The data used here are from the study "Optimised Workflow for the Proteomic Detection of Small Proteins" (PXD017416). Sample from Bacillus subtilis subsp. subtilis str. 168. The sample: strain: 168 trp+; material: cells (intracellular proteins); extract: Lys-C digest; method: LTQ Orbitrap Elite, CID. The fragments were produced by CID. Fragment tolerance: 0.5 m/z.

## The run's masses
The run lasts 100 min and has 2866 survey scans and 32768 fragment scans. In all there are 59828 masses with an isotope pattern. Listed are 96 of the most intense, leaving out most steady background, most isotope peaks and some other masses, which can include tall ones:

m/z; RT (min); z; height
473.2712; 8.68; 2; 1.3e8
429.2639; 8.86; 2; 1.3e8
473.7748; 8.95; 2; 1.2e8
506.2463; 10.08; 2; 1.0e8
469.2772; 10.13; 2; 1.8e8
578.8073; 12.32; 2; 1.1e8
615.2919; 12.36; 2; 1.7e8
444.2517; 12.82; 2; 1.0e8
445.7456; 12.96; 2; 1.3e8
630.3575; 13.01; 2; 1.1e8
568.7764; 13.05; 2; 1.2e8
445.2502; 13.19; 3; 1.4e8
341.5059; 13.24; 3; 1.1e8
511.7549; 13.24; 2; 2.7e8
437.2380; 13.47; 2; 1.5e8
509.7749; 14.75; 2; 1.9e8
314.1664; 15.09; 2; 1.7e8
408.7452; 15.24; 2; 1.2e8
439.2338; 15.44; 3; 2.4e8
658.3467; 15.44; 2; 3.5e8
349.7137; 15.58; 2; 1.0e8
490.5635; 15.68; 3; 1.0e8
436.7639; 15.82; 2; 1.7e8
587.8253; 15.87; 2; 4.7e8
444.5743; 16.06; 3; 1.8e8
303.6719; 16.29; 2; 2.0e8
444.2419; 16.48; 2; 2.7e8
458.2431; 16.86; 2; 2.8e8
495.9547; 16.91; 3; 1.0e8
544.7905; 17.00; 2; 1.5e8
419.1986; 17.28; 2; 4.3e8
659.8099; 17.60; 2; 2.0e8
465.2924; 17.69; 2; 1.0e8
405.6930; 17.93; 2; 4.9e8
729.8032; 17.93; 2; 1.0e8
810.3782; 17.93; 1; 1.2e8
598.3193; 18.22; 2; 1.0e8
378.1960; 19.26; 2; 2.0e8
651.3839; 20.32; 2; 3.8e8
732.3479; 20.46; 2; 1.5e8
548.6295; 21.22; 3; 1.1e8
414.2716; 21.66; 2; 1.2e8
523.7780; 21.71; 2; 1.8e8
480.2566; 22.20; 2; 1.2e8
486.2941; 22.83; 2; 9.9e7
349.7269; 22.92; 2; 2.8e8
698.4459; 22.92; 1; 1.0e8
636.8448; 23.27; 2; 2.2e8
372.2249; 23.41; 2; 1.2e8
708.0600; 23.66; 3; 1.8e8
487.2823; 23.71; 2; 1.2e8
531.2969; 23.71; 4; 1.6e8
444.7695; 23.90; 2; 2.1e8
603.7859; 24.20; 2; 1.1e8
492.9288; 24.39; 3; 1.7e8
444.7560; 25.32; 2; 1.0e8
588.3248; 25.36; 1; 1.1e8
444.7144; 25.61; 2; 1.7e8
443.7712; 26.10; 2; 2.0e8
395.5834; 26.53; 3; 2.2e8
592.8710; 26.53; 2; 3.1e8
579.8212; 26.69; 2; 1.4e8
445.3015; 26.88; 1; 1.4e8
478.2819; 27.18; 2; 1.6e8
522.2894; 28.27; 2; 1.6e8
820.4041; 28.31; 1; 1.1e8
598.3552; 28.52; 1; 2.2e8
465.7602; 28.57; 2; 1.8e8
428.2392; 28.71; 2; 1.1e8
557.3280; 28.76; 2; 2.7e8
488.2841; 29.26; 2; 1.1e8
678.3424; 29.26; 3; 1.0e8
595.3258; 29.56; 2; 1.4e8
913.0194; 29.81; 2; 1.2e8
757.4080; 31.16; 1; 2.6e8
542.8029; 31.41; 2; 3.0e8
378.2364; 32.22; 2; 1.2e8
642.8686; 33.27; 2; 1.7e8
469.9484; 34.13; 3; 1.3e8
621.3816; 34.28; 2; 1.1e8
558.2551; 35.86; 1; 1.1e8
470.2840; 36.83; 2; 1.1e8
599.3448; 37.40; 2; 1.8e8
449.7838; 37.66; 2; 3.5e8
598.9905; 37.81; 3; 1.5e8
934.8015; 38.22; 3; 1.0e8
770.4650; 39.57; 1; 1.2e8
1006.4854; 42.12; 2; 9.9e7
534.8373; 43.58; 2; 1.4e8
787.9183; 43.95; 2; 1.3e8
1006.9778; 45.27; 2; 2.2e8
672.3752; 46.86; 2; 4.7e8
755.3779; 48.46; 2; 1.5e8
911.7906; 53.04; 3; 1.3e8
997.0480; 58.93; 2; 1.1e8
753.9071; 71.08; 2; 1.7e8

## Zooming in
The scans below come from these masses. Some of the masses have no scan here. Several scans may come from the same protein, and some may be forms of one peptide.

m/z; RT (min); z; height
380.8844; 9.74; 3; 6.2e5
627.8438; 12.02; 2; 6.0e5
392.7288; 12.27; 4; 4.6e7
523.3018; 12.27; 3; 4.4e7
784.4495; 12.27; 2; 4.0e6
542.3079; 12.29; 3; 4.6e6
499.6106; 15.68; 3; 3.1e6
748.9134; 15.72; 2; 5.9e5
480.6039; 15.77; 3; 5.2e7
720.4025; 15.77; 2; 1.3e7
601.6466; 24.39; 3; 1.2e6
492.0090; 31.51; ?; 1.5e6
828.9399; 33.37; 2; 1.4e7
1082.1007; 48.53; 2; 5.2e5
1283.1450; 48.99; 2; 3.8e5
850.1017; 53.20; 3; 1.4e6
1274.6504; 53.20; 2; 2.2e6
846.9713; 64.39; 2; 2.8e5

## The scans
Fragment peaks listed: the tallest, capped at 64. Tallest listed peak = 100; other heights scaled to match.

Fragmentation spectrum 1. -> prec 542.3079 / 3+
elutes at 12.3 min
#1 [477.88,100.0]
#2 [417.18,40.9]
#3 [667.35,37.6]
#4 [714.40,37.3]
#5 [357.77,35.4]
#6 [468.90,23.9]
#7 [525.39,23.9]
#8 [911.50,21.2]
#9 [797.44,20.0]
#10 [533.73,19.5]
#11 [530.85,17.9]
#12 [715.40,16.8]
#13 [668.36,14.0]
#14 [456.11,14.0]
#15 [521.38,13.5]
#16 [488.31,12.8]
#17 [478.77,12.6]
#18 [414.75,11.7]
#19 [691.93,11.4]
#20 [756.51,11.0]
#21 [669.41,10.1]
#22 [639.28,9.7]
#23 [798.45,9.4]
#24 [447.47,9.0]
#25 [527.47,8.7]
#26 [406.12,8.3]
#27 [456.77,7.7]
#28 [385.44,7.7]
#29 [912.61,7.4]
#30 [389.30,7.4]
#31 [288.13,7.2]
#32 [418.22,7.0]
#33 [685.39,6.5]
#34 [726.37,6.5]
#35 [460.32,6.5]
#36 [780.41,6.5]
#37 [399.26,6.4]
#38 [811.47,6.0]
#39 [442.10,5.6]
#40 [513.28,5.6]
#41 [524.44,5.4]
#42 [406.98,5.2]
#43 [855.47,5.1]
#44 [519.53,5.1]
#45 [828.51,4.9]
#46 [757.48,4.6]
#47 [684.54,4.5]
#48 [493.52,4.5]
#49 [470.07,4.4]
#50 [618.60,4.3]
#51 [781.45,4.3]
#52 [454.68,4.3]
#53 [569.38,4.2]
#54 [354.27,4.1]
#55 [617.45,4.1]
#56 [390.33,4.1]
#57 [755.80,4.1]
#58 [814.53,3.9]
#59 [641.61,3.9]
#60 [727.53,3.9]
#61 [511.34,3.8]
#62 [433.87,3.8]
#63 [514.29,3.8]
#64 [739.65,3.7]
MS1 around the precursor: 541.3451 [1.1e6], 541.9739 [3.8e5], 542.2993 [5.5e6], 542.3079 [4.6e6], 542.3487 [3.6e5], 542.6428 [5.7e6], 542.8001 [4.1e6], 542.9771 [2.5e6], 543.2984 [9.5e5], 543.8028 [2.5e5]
Explained peaks:
| m/z | ion |
|---|---|
| 357.77 | y6++ |
| 389.30 | y3 |
| 399.26 | b9++ |
| 414.75 | y7++ |
| 447.47 | b10-H2O++ |
| 456.11 | b10++ |
| 488.31 | y4 |
| 533.73 | y11-H2O++ |
| 569.38 | b12++ |
| 617.45 | y5 |
| 714.40 | y6 |
| 715.40 | y6 isotope |
| 726.37 | b8 |
| 727.53 | b8 isotope |
| 756.51 | y15++ |
| 797.44 | b9 |
| 798.45 | b9 isotope |
| 811.47 | y7-NH3 |
| 828.51 | y7 |
| 911.50 | b10 |
| 912.61 | b10 isotope |
Possible identities:
* LTRGLGAGANPEVGK(cam)K (prob. 70%)

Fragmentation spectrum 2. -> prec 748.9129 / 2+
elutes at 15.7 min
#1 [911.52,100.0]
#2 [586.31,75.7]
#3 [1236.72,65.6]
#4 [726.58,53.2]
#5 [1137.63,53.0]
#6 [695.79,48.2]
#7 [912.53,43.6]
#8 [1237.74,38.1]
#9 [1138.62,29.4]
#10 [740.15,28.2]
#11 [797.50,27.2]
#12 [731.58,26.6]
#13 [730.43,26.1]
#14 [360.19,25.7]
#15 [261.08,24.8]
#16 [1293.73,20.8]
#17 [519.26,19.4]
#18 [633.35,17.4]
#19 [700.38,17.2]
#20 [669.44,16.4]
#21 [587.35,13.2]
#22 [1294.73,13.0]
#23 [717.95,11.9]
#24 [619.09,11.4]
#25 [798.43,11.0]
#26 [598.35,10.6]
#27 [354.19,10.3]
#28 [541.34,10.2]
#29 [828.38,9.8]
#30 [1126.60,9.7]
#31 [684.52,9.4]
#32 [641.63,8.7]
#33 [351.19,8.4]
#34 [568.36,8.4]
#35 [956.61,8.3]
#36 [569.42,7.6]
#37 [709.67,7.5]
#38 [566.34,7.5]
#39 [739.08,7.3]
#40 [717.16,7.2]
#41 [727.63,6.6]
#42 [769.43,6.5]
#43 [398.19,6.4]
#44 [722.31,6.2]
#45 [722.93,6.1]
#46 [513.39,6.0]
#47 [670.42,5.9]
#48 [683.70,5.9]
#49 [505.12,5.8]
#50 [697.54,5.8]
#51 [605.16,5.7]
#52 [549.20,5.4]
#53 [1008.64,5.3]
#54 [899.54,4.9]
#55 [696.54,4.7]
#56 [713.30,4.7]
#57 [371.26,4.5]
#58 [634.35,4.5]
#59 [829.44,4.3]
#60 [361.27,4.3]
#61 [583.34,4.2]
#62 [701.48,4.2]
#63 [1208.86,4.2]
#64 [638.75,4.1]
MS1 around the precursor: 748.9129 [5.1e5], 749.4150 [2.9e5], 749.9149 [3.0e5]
Explained peaks: none made
Possible identities: no confident match

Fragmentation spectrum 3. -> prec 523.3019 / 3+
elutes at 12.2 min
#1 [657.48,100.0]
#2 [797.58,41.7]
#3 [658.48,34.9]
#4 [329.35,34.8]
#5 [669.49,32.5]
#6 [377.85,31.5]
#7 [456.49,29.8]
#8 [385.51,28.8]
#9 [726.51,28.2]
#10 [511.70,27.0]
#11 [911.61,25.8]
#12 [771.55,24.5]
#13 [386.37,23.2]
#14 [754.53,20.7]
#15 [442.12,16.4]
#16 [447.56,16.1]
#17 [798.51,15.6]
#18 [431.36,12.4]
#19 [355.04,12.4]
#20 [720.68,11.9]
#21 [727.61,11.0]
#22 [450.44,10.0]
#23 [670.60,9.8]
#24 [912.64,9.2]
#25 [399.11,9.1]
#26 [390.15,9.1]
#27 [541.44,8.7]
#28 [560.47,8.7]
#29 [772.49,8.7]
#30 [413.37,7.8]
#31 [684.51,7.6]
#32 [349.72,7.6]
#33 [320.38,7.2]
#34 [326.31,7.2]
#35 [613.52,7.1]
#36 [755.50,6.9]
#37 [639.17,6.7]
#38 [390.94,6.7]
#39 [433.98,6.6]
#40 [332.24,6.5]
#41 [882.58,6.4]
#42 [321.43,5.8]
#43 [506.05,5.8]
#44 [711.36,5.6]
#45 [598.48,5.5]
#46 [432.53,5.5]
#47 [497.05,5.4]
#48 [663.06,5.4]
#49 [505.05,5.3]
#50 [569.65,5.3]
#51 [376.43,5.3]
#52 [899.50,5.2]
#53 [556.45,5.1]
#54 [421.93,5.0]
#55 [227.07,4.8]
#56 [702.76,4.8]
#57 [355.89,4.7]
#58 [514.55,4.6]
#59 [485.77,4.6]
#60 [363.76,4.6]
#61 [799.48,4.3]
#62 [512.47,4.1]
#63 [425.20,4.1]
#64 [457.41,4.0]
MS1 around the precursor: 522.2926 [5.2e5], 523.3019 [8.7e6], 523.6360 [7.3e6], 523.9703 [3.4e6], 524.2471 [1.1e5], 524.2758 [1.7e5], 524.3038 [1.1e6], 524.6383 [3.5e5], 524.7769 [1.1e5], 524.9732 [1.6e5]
Explained peaks:
| m/z | ion |
|---|---|
| 329.35 | y6++ |
| 332.24 | y3 |
| 363.76 | b8++ |
| 421.93 | y8++ |
| 431.36 | y4 |
| 447.56 | b10-H2O++ |
| 450.44 | y9++ |
| 456.49 | b10++ |
| 505.05 | b11++ |
| 514.55 | y11++ |
| 541.44 | b5 |
| 560.47 | y5 |
| 598.48 | b6 |
| 657.48 | y6 |
| 658.48 | y6 isotope |
| 669.49 | b7 |
| 670.60 | b7 isotope |
| 726.51 | b8 |
| 727.61 | b8 isotope |
| 754.53 | y7-NH3 |
| 755.50 | y7-NH3 isotope |
| 771.55 | y7 |
| 772.49 | y7 isotope |
| 797.58 | b9 |
| 798.51 | b9 isotope |
| 882.58 | y9-NH3 |
| 899.50 | y9 |
| 911.61 | b10 |
| 912.64 | b10 isotope |
Possible identities:
* LTRGLGAGANPEVGKK (prob. 99%)

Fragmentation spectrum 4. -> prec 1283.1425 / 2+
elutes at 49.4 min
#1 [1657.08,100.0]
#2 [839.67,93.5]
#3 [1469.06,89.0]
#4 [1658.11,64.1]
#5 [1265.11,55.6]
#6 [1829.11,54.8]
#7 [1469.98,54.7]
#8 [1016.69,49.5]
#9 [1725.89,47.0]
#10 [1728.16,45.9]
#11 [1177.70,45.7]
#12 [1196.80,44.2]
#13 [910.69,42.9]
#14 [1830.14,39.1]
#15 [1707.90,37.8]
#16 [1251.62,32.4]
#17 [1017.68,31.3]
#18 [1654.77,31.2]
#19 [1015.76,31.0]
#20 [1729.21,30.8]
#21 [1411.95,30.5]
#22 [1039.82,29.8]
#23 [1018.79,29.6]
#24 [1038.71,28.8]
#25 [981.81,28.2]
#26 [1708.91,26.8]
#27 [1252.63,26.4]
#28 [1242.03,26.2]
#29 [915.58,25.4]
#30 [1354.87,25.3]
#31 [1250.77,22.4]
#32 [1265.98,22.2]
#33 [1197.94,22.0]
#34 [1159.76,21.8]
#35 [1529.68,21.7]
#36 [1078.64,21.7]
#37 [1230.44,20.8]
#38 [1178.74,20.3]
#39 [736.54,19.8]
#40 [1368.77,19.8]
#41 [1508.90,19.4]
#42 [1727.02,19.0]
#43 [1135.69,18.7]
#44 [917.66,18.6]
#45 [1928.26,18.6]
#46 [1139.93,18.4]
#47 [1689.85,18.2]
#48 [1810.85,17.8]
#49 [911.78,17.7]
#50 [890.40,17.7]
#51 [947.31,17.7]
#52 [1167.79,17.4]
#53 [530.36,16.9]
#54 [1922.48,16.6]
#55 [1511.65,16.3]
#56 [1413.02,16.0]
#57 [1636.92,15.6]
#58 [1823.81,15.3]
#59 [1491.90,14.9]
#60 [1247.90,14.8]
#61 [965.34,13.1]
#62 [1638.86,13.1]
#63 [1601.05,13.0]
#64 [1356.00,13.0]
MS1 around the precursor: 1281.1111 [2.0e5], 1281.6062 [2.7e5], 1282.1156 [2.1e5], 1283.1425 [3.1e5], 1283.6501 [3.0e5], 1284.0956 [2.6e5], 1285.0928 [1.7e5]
Explained peaks:
| m/z | ion |
|---|---|
| 530.36 | y5 |
| 736.54 | b7 |
| 839.67 | y8 |
| 890.40 | b9-H2O |
| 910.69 | y9 |
| 911.78 | y9 isotope |
| 981.81 | y10 |
| 1038.71 | y11 |
| 1078.64 | b11-H2O |
| 1135.69 | b12-H2O |
| 1139.93 | y12 |
| 1196.80 | y13 |
| 1197.94 | y13 isotope |
| 1354.87 | y15 |
| 1356.00 | y15 isotope |
| 1368.77 | b15 |
| 1411.95 | y16 |
| 1413.02 | y16 isotope |
| 1469.06 | y17 |
| 1469.98 | y17 isotope |
| 1636.92 | b19-H2O |
| 1654.77 | b19 |
| 1657.08 | y19 |
| 1658.11 | y19 isotope |
| 1707.90 | b20-H2O |
| 1708.91 | b20-H2O isotope |
| 1725.89 | b20 |
| 1727.02 | b20 isotope |
| 1728.16 | y20 |
| 1729.21 | y20 isotope |
| 1829.11 | y21 |
| 1830.14 | y21 isotope |
| 1928.26 | y22 |
Possible identities:
* GADM(ox)VFVTAGMGGGTGTGAAPVIAQIAK with an M+1 precursor (prob. 99%)

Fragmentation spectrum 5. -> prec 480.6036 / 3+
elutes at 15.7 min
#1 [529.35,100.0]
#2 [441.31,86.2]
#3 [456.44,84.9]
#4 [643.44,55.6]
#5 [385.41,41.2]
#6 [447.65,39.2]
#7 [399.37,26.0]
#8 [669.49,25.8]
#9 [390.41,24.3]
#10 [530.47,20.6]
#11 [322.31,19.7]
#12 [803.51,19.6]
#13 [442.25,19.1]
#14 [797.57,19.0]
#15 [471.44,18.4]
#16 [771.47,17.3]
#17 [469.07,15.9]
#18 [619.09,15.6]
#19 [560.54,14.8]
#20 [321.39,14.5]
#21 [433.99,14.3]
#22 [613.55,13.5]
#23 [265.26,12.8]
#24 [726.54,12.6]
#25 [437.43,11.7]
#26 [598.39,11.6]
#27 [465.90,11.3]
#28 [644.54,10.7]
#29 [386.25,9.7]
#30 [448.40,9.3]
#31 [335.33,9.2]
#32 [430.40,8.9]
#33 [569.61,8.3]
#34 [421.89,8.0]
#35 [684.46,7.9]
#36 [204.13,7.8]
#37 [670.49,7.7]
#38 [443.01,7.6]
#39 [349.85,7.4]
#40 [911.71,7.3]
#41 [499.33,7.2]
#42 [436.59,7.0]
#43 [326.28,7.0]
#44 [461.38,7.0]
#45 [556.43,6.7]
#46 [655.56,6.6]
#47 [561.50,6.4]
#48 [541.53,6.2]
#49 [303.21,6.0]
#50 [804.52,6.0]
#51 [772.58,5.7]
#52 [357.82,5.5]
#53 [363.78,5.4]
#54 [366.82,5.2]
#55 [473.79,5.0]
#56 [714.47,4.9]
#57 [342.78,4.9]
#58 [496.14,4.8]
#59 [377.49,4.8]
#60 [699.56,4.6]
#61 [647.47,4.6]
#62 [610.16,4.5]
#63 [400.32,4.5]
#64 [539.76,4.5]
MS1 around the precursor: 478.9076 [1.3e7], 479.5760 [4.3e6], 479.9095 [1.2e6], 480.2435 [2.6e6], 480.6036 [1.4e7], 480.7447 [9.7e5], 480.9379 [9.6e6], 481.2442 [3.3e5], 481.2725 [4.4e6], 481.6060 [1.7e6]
Against scan 3, the neutral mass is about 128.09 Da lighter. Recurring here: scan 3's b5, b6, b7, b8, b8++, b9, b10 and b10++. Shifted by that mass, divided by the ion's charge: scan 3's y3 to 204.13 (y2 here), y4 to 303.21 (y3 here), y6 to 529.35 (y5 here), y6++ to 265.26 (y5++ here), y7 to 643.44 (y6 here).
Explained peaks:
| m/z | ion |
|---|---|
| 204.13 | y2 |
| 265.26 | y5++ |
| 303.21 | y3 |
| 322.31 | y6++ |
| 335.33 | b7++ |
| 357.82 | y7++ |
| 363.78 | b8++ |
| 390.41 | b9-H2O++ |
| 399.37 | b9++ |
| 421.89 | y9++ |
| 441.31 | y10-H2O++ |
| 456.44 | b10++ |
| 529.35 | y5 |
| 530.47 | y5 isotope |
| 541.53 | b5 |
| 560.54 | b12-H2O++ |
| 569.61 | b12++ |
| 598.39 | b6 |
| 613.55 | y13++ |
| 619.09 | b13++ |
| 643.44 | y6 |
| 644.54 | y6 isotope |
| 647.47 | b14++ |
| 669.49 | b7 |
| 670.49 | b7 isotope |
| 714.47 | y7 |
| 726.54 | b8 |
| 771.47 | y8 |
| 772.58 | y8 isotope |
| 797.57 | b9 |
| 911.71 | b10 |
Possible identities:
* LTRGLGAGANPEVGK (prob. 99%)

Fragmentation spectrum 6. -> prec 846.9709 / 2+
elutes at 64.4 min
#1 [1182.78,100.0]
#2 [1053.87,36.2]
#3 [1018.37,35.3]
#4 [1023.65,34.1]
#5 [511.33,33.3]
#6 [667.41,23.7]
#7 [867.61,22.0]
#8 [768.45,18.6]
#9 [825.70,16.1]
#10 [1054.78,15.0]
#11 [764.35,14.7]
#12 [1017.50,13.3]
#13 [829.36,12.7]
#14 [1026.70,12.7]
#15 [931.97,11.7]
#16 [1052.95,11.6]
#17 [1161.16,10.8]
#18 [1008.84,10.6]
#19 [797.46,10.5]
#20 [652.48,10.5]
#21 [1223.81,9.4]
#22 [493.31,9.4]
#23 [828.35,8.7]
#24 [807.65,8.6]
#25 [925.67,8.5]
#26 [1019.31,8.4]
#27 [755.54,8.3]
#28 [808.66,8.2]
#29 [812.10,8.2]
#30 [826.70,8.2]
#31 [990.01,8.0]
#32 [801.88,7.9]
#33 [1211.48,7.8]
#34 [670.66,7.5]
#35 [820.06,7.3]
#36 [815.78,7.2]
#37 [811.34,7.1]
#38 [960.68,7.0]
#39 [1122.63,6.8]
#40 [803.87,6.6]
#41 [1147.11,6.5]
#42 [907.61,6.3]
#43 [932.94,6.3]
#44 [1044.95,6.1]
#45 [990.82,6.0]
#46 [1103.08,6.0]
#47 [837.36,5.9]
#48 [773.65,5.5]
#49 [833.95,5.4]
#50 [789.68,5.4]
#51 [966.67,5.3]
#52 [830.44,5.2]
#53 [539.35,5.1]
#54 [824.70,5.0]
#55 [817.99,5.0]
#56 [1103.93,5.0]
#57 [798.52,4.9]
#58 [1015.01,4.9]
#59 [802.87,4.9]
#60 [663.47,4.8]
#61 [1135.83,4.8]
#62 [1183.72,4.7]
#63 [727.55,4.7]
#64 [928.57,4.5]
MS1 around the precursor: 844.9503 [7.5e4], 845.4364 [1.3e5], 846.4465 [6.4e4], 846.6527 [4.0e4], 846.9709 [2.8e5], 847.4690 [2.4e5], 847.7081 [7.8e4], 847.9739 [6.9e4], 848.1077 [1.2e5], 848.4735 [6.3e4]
Explained peaks:
| m/z | ion |
|---|---|
| 493.31 | y4-H2O |
| 511.33 | y4 |
| 652.48 | b7-H2O |
| 667.41 | y5 |
| 727.55 | b8 |
| 768.45 | y6 |
| 789.68 | y15++ |
| 867.61 | y7 |
| 907.61 | b10-H2O |
| 925.67 | b10 |
| 966.67 | y8 |
| 1023.65 | y9 |
| 1026.70 | b11 |
| 1122.63 | y10 |
| 1182.78 | b12 |
| 1183.72 | b12 isotope |
| 1223.81 | y11 |
Possible identities:
* DLGALTVGVVTRPFTF (prob. 99%)

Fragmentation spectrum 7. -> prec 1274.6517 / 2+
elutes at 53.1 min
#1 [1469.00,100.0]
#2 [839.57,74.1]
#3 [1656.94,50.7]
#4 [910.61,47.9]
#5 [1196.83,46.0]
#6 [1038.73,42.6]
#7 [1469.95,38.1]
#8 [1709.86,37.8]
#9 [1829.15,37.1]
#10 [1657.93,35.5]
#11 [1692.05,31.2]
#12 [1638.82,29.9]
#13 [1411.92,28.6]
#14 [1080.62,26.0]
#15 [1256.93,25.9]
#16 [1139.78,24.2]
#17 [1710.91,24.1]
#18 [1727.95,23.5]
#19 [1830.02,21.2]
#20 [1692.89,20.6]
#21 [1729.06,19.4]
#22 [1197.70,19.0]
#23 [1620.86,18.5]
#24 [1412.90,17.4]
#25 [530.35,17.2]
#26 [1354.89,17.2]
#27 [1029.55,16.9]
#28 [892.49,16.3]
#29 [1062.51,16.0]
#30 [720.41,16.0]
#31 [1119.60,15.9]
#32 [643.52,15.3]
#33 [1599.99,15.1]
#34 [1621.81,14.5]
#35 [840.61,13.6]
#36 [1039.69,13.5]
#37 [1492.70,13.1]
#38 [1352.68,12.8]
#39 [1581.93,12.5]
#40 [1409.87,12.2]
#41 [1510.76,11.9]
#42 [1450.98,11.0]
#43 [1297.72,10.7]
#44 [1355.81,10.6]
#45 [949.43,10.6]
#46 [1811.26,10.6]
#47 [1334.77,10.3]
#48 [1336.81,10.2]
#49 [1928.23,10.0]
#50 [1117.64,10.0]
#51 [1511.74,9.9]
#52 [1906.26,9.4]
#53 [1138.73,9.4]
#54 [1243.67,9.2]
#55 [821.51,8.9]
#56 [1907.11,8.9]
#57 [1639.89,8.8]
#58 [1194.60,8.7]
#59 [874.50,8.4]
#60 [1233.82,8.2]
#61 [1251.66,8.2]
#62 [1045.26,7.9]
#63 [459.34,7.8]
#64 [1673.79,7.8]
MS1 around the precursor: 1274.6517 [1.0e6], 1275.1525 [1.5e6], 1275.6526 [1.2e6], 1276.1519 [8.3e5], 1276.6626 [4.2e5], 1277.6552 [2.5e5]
Explained peaks:
| m/z | ion |
|---|---|
| 459.34 | y4 |
| 530.35 | y5 |
| 643.52 | y6 |
| 720.41 | b7 |
| 821.51 | b8 |
| 839.57 | y8 |
| 840.61 | y8 isotope |
| 874.50 | b9-H2O |
| 892.49 | b9 |
| 910.61 | y9 |
| 949.43 | b10 |
| 1038.73 | y11 |
| 1039.69 | y11 isotope |
| 1062.51 | b11-H2O |
| 1080.62 | b11 |
| 1119.60 | b12-H2O |
| 1139.78 | y12 |
| 1194.60 | b13 |
| 1196.83 | y13 |
| 1197.70 | y13 isotope |
| 1251.66 | b14 |
| 1297.72 | y14 |
| 1334.77 | b15-H2O |
| 1336.81 | y15-H2O |
| 1352.68 | b15 |
| 1354.89 | y15 |
| 1355.81 | y15 isotope |
| 1411.92 | y16 |
| 1412.90 | y16 isotope |
| 1450.98 | y17-H2O |
| 1469.00 | y17 |
| 1469.95 | y17 isotope |
| 1492.70 | b17-H2O |
| 1510.76 | b17 |
| 1511.74 | b17 isotope |
| 1581.93 | y18-H2O |
| 1599.99 | y18 |
| 1620.86 | b19-H2O |
| 1621.81 | b19-H2O isotope |
| 1638.82 | b19 |
| 1639.89 | b19 isotope |
| 1656.94 | y19 |
| 1657.93 | y19 isotope |
| 1709.86 | b20 |
| 1710.91 | b20 isotope |
| 1727.95 | y20 |
| 1729.06 | y20 isotope |
| 1829.15 | y21 |
| 1830.02 | y21 isotope |
| 1928.23 | y22 |
Possible identities:
* GADMVFVTAGMGGGTGTGAAPVIAQIAK (prob. 99%)

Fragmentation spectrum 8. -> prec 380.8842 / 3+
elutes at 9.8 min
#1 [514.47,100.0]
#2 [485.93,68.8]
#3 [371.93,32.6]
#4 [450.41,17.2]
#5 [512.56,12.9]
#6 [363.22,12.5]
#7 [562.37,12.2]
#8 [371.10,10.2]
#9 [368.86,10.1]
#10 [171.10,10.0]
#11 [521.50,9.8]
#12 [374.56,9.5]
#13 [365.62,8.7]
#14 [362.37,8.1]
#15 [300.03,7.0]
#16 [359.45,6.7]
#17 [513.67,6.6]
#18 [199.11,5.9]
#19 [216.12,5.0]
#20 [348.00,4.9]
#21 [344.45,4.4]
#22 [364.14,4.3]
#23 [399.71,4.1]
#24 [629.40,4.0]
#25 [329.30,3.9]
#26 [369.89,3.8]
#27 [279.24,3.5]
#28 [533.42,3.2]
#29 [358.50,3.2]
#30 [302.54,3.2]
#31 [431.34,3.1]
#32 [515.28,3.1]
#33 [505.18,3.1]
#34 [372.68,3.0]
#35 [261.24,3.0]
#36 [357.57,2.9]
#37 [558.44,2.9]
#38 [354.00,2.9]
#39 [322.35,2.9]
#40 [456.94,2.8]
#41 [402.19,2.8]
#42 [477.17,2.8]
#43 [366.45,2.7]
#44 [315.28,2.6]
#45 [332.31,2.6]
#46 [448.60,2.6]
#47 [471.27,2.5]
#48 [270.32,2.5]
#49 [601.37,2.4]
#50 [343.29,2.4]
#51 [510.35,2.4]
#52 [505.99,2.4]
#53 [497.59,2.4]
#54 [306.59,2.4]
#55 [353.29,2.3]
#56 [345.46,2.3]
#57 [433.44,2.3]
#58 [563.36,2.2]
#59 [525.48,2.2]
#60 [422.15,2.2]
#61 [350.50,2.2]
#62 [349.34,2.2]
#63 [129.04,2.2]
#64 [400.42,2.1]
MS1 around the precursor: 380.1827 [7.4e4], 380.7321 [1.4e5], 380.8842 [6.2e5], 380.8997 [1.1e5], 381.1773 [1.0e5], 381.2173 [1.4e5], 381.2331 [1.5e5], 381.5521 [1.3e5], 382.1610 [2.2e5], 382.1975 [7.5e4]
Against scan 3, this peptide measures about 427.25 Da lighter. The peaks in common include scan 3's y3, y4, y9++ and y11++. Moved by the same mass: that scan's b6 to 171.10 (b2 here).
Explained peaks:
| m/z | ion |
|---|---|
| 171.10 | b2 |
| 332.31 | y3 |
| 431.34 | y4 |
| 450.41 | y9++ |
| 485.93 | y10++ |
| 514.47 | y11++ |
Possible identities:
* LGAGANPEVGKK (prob. 99%)

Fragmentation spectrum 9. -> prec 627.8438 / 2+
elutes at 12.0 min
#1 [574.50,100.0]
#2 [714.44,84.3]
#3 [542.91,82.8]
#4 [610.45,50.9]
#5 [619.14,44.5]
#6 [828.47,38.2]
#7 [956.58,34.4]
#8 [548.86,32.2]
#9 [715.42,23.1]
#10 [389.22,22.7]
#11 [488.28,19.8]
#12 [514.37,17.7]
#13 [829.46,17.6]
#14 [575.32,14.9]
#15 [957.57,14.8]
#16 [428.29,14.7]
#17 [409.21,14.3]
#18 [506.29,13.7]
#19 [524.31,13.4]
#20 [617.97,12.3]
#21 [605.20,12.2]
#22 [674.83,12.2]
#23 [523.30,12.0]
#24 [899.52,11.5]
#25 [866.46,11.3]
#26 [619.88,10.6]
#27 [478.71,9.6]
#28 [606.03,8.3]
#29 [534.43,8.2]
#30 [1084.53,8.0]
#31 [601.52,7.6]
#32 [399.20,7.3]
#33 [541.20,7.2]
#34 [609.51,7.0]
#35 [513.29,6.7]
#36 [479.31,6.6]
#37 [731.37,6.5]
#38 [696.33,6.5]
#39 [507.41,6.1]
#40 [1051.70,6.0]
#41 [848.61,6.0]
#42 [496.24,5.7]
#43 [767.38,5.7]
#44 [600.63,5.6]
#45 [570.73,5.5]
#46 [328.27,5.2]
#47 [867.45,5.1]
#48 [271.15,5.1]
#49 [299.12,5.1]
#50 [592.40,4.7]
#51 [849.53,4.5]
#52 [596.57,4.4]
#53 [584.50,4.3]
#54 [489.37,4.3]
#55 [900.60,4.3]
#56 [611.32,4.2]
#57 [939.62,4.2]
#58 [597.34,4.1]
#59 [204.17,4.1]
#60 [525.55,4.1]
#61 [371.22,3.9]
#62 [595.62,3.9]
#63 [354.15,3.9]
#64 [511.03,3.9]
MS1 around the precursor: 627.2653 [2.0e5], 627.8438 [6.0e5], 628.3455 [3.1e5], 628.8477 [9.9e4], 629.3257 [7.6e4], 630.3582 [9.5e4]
Explained peaks: none made
Possible identities: unknown

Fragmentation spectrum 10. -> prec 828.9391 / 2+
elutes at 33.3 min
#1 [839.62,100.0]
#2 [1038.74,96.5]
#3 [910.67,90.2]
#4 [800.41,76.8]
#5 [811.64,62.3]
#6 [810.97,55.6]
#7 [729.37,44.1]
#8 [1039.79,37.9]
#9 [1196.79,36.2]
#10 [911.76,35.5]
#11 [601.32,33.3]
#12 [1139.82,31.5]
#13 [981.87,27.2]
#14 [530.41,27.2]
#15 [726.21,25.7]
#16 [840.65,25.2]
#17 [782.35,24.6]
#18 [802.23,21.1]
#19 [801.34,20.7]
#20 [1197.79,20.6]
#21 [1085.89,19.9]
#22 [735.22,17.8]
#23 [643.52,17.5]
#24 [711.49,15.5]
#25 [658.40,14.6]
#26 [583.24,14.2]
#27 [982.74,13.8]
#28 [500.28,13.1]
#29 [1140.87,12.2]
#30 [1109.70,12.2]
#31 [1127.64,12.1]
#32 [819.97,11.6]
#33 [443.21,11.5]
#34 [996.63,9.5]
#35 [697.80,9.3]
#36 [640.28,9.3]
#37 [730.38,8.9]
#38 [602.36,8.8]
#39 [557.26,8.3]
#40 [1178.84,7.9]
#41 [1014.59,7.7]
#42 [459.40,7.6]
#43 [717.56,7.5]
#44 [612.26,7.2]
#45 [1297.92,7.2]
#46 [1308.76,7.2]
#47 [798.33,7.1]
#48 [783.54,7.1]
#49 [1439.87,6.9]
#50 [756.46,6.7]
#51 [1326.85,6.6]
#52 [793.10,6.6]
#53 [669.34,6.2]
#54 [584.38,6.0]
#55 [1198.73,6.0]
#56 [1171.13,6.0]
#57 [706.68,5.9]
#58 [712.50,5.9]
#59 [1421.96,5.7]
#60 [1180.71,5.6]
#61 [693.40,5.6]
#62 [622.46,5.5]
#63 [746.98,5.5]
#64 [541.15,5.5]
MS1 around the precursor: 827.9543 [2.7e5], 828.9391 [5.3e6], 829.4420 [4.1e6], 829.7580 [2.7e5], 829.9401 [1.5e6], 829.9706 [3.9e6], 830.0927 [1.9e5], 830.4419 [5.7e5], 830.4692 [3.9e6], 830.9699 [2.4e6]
Relative to scan 7, this peptide measures about 891.43 Da lighter. Shared peaks include that scan's y5, y6, y8, y9, y11, y12, y13 and y14.
Explained peaks:
| m/z | ion |
|---|---|
| 443.21 | b6-H2O |
| 459.40 | y4 |
| 500.28 | b7-H2O |
| 530.41 | y5 |
| 601.32 | b8-H2O |
| 602.36 | b8-H2O isotope |
| 643.52 | y6 |
| 658.40 | b9-H2O |
| 706.68 | y16++ |
| 726.21 | y17-H2O++ |
| 729.37 | b10-H2O |
| 730.38 | b10-H2O isotope |
| 735.22 | y17++ |
| 800.41 | b11-H2O or y18++ |
| 819.97 | precursor-H2O++ |
| 839.62 | y8 |
| 840.65 | y8 isotope |
| 910.67 | y9 |
| 911.76 | y9 isotope |
| 981.87 | y10 |
| 982.74 | y10 isotope |
| 996.63 | b13-H2O |
| 1014.59 | b13 |
| 1038.74 | y11 |
| 1039.79 | y11 isotope |
| 1109.70 | b14-H2O |
| 1127.64 | b14 |
| 1139.82 | y12 |
| 1140.87 | y12 isotope |
| 1178.84 | y13-H2O |
| 1180.71 | b15-H2O |
| 1196.79 | y13 |
| 1197.79 | y13 isotope |
| 1297.92 | y14 |
| 1308.76 | b16-H2O |
| 1326.85 | b16 |
| 1421.96 | b17-H2O |
| 1439.87 | b17 |
Possible identities:
* GMGGGTGTGAAPVIAQIAK (prob. 99%)

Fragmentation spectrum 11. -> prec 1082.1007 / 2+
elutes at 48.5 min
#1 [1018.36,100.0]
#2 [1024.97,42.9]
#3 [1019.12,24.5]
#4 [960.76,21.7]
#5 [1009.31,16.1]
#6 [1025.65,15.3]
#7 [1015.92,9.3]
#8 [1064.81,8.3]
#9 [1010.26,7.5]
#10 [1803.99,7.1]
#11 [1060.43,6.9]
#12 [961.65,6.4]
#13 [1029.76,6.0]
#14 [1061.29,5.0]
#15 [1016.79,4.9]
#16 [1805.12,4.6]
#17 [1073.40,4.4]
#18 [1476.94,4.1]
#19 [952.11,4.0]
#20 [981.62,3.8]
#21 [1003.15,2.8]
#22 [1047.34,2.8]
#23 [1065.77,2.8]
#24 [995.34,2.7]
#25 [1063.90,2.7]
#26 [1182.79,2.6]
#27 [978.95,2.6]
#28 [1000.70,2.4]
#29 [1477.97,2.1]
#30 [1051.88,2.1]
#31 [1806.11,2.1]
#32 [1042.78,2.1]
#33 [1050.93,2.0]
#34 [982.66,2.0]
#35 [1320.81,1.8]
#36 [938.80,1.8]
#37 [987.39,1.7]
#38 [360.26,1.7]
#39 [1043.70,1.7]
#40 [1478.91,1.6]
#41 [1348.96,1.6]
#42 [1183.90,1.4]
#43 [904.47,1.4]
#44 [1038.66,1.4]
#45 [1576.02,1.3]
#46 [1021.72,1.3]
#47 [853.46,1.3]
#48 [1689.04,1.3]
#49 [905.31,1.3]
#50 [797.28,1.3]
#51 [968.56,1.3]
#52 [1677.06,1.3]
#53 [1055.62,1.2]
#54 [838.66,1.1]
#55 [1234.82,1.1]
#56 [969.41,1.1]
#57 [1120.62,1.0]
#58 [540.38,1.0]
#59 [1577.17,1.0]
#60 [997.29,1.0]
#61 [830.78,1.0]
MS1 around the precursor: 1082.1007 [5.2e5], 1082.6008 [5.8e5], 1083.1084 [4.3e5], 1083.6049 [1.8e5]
Relative to scan 6, the neutral mass is about 470.26 Da heavier. Shared peaks include that scan's b12. Moved by the same mass, divided by the ion's charge: that scan's y4 to 981.62 (y8 here), y15++ to 1024.97 (y19++ here).
Explained peaks:
| m/z | ion |
|---|---|
| 360.26 | y3 |
| 981.62 | y8 |
| 982.66 | y8 isotope |
| 1009.31 | b19++ |
| 1015.92 | y19-H2O++ |
| 1024.97 | y19++ |
| 1182.79 | b12 |
| 1183.90 | b12 isotope |
| 1476.94 | y13-NH3 |
| 1477.97 | y13-NH3 isotope |
| 1803.99 | b17 |
| 1805.12 | b17 isotope |
Possible identities:
* DLGALTVGVVTRPFTFEGRK (prob. 90%)

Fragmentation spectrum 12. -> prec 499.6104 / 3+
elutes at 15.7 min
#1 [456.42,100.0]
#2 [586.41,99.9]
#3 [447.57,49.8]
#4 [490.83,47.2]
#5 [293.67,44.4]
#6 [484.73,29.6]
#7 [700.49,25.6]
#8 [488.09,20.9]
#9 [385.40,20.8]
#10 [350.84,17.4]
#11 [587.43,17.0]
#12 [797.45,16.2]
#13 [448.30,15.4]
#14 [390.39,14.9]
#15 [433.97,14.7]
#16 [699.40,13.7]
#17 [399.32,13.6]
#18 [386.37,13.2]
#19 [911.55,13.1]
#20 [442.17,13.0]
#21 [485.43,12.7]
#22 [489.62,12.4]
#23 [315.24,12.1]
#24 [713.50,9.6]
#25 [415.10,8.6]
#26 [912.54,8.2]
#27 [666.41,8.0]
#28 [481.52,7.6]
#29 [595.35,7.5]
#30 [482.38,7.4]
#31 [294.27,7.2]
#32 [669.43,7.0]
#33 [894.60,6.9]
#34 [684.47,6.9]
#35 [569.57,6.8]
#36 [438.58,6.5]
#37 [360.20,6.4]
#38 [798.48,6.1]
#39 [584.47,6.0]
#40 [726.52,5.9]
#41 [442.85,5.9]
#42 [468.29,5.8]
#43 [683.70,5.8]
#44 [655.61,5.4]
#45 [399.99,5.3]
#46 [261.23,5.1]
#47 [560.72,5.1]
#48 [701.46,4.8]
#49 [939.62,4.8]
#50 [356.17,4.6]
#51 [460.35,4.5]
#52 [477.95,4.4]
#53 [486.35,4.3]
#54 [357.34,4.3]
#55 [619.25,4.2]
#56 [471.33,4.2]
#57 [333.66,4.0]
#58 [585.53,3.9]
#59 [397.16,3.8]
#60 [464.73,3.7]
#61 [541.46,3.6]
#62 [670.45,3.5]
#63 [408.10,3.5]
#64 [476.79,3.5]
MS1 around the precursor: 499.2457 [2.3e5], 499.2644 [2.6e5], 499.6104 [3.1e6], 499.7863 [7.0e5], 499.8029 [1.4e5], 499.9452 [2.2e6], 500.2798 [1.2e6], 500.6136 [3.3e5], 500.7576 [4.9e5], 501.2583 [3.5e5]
Explained peaks: none made
Possible identities: none found

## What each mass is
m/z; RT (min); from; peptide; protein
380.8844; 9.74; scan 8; LGAGANPEVGKK; ftsZ
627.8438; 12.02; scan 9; not assigned; -
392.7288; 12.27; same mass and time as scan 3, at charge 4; LTRGLGAGANPEVGKK; ftsZ
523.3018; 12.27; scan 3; LTRGLGAGANPEVGKK; ftsZ
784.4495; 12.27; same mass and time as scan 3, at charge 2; LTRGLGAGANPEVGKK; ftsZ
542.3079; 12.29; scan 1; LTRGLGAGANPEVGK(cam)K (uncertain); ftsZ, if the peptide is right
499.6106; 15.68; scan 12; not assigned; -
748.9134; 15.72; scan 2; not assigned; -
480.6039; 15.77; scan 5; LTRGLGAGANPEVGK; ftsZ
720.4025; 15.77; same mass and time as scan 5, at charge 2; LTRGLGAGANPEVGK; ftsZ
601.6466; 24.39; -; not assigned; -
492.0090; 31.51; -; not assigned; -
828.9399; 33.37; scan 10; GMGGGTGTGAAPVIAQIAK; ftsZ
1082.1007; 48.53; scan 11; DLGALTVGVVTRPFTFEGRK; ftsZ
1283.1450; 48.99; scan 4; GADM(ox)VFVTAGMGGGTGTGAAPVIAQIAK with an M+1 precursor; ftsZ
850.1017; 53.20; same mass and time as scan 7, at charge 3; GADMVFVTAGMGGGTGTGAAPVIAQIAK; ftsZ
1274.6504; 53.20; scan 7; GADMVFVTAGMGGGTGTGAAPVIAQIAK; ftsZ
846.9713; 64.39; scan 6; DLGALTVGVVTRPFTF; ftsZ

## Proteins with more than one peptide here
- Scans 3, 4, 5, 6, 7, 8, 10 and 11: 7 peptides of Cell division protein FtsZ (ftsZ, P17865). These scans cover residues 65-80 and 95-142 of its 382 residues. Scan 1 may belong here too.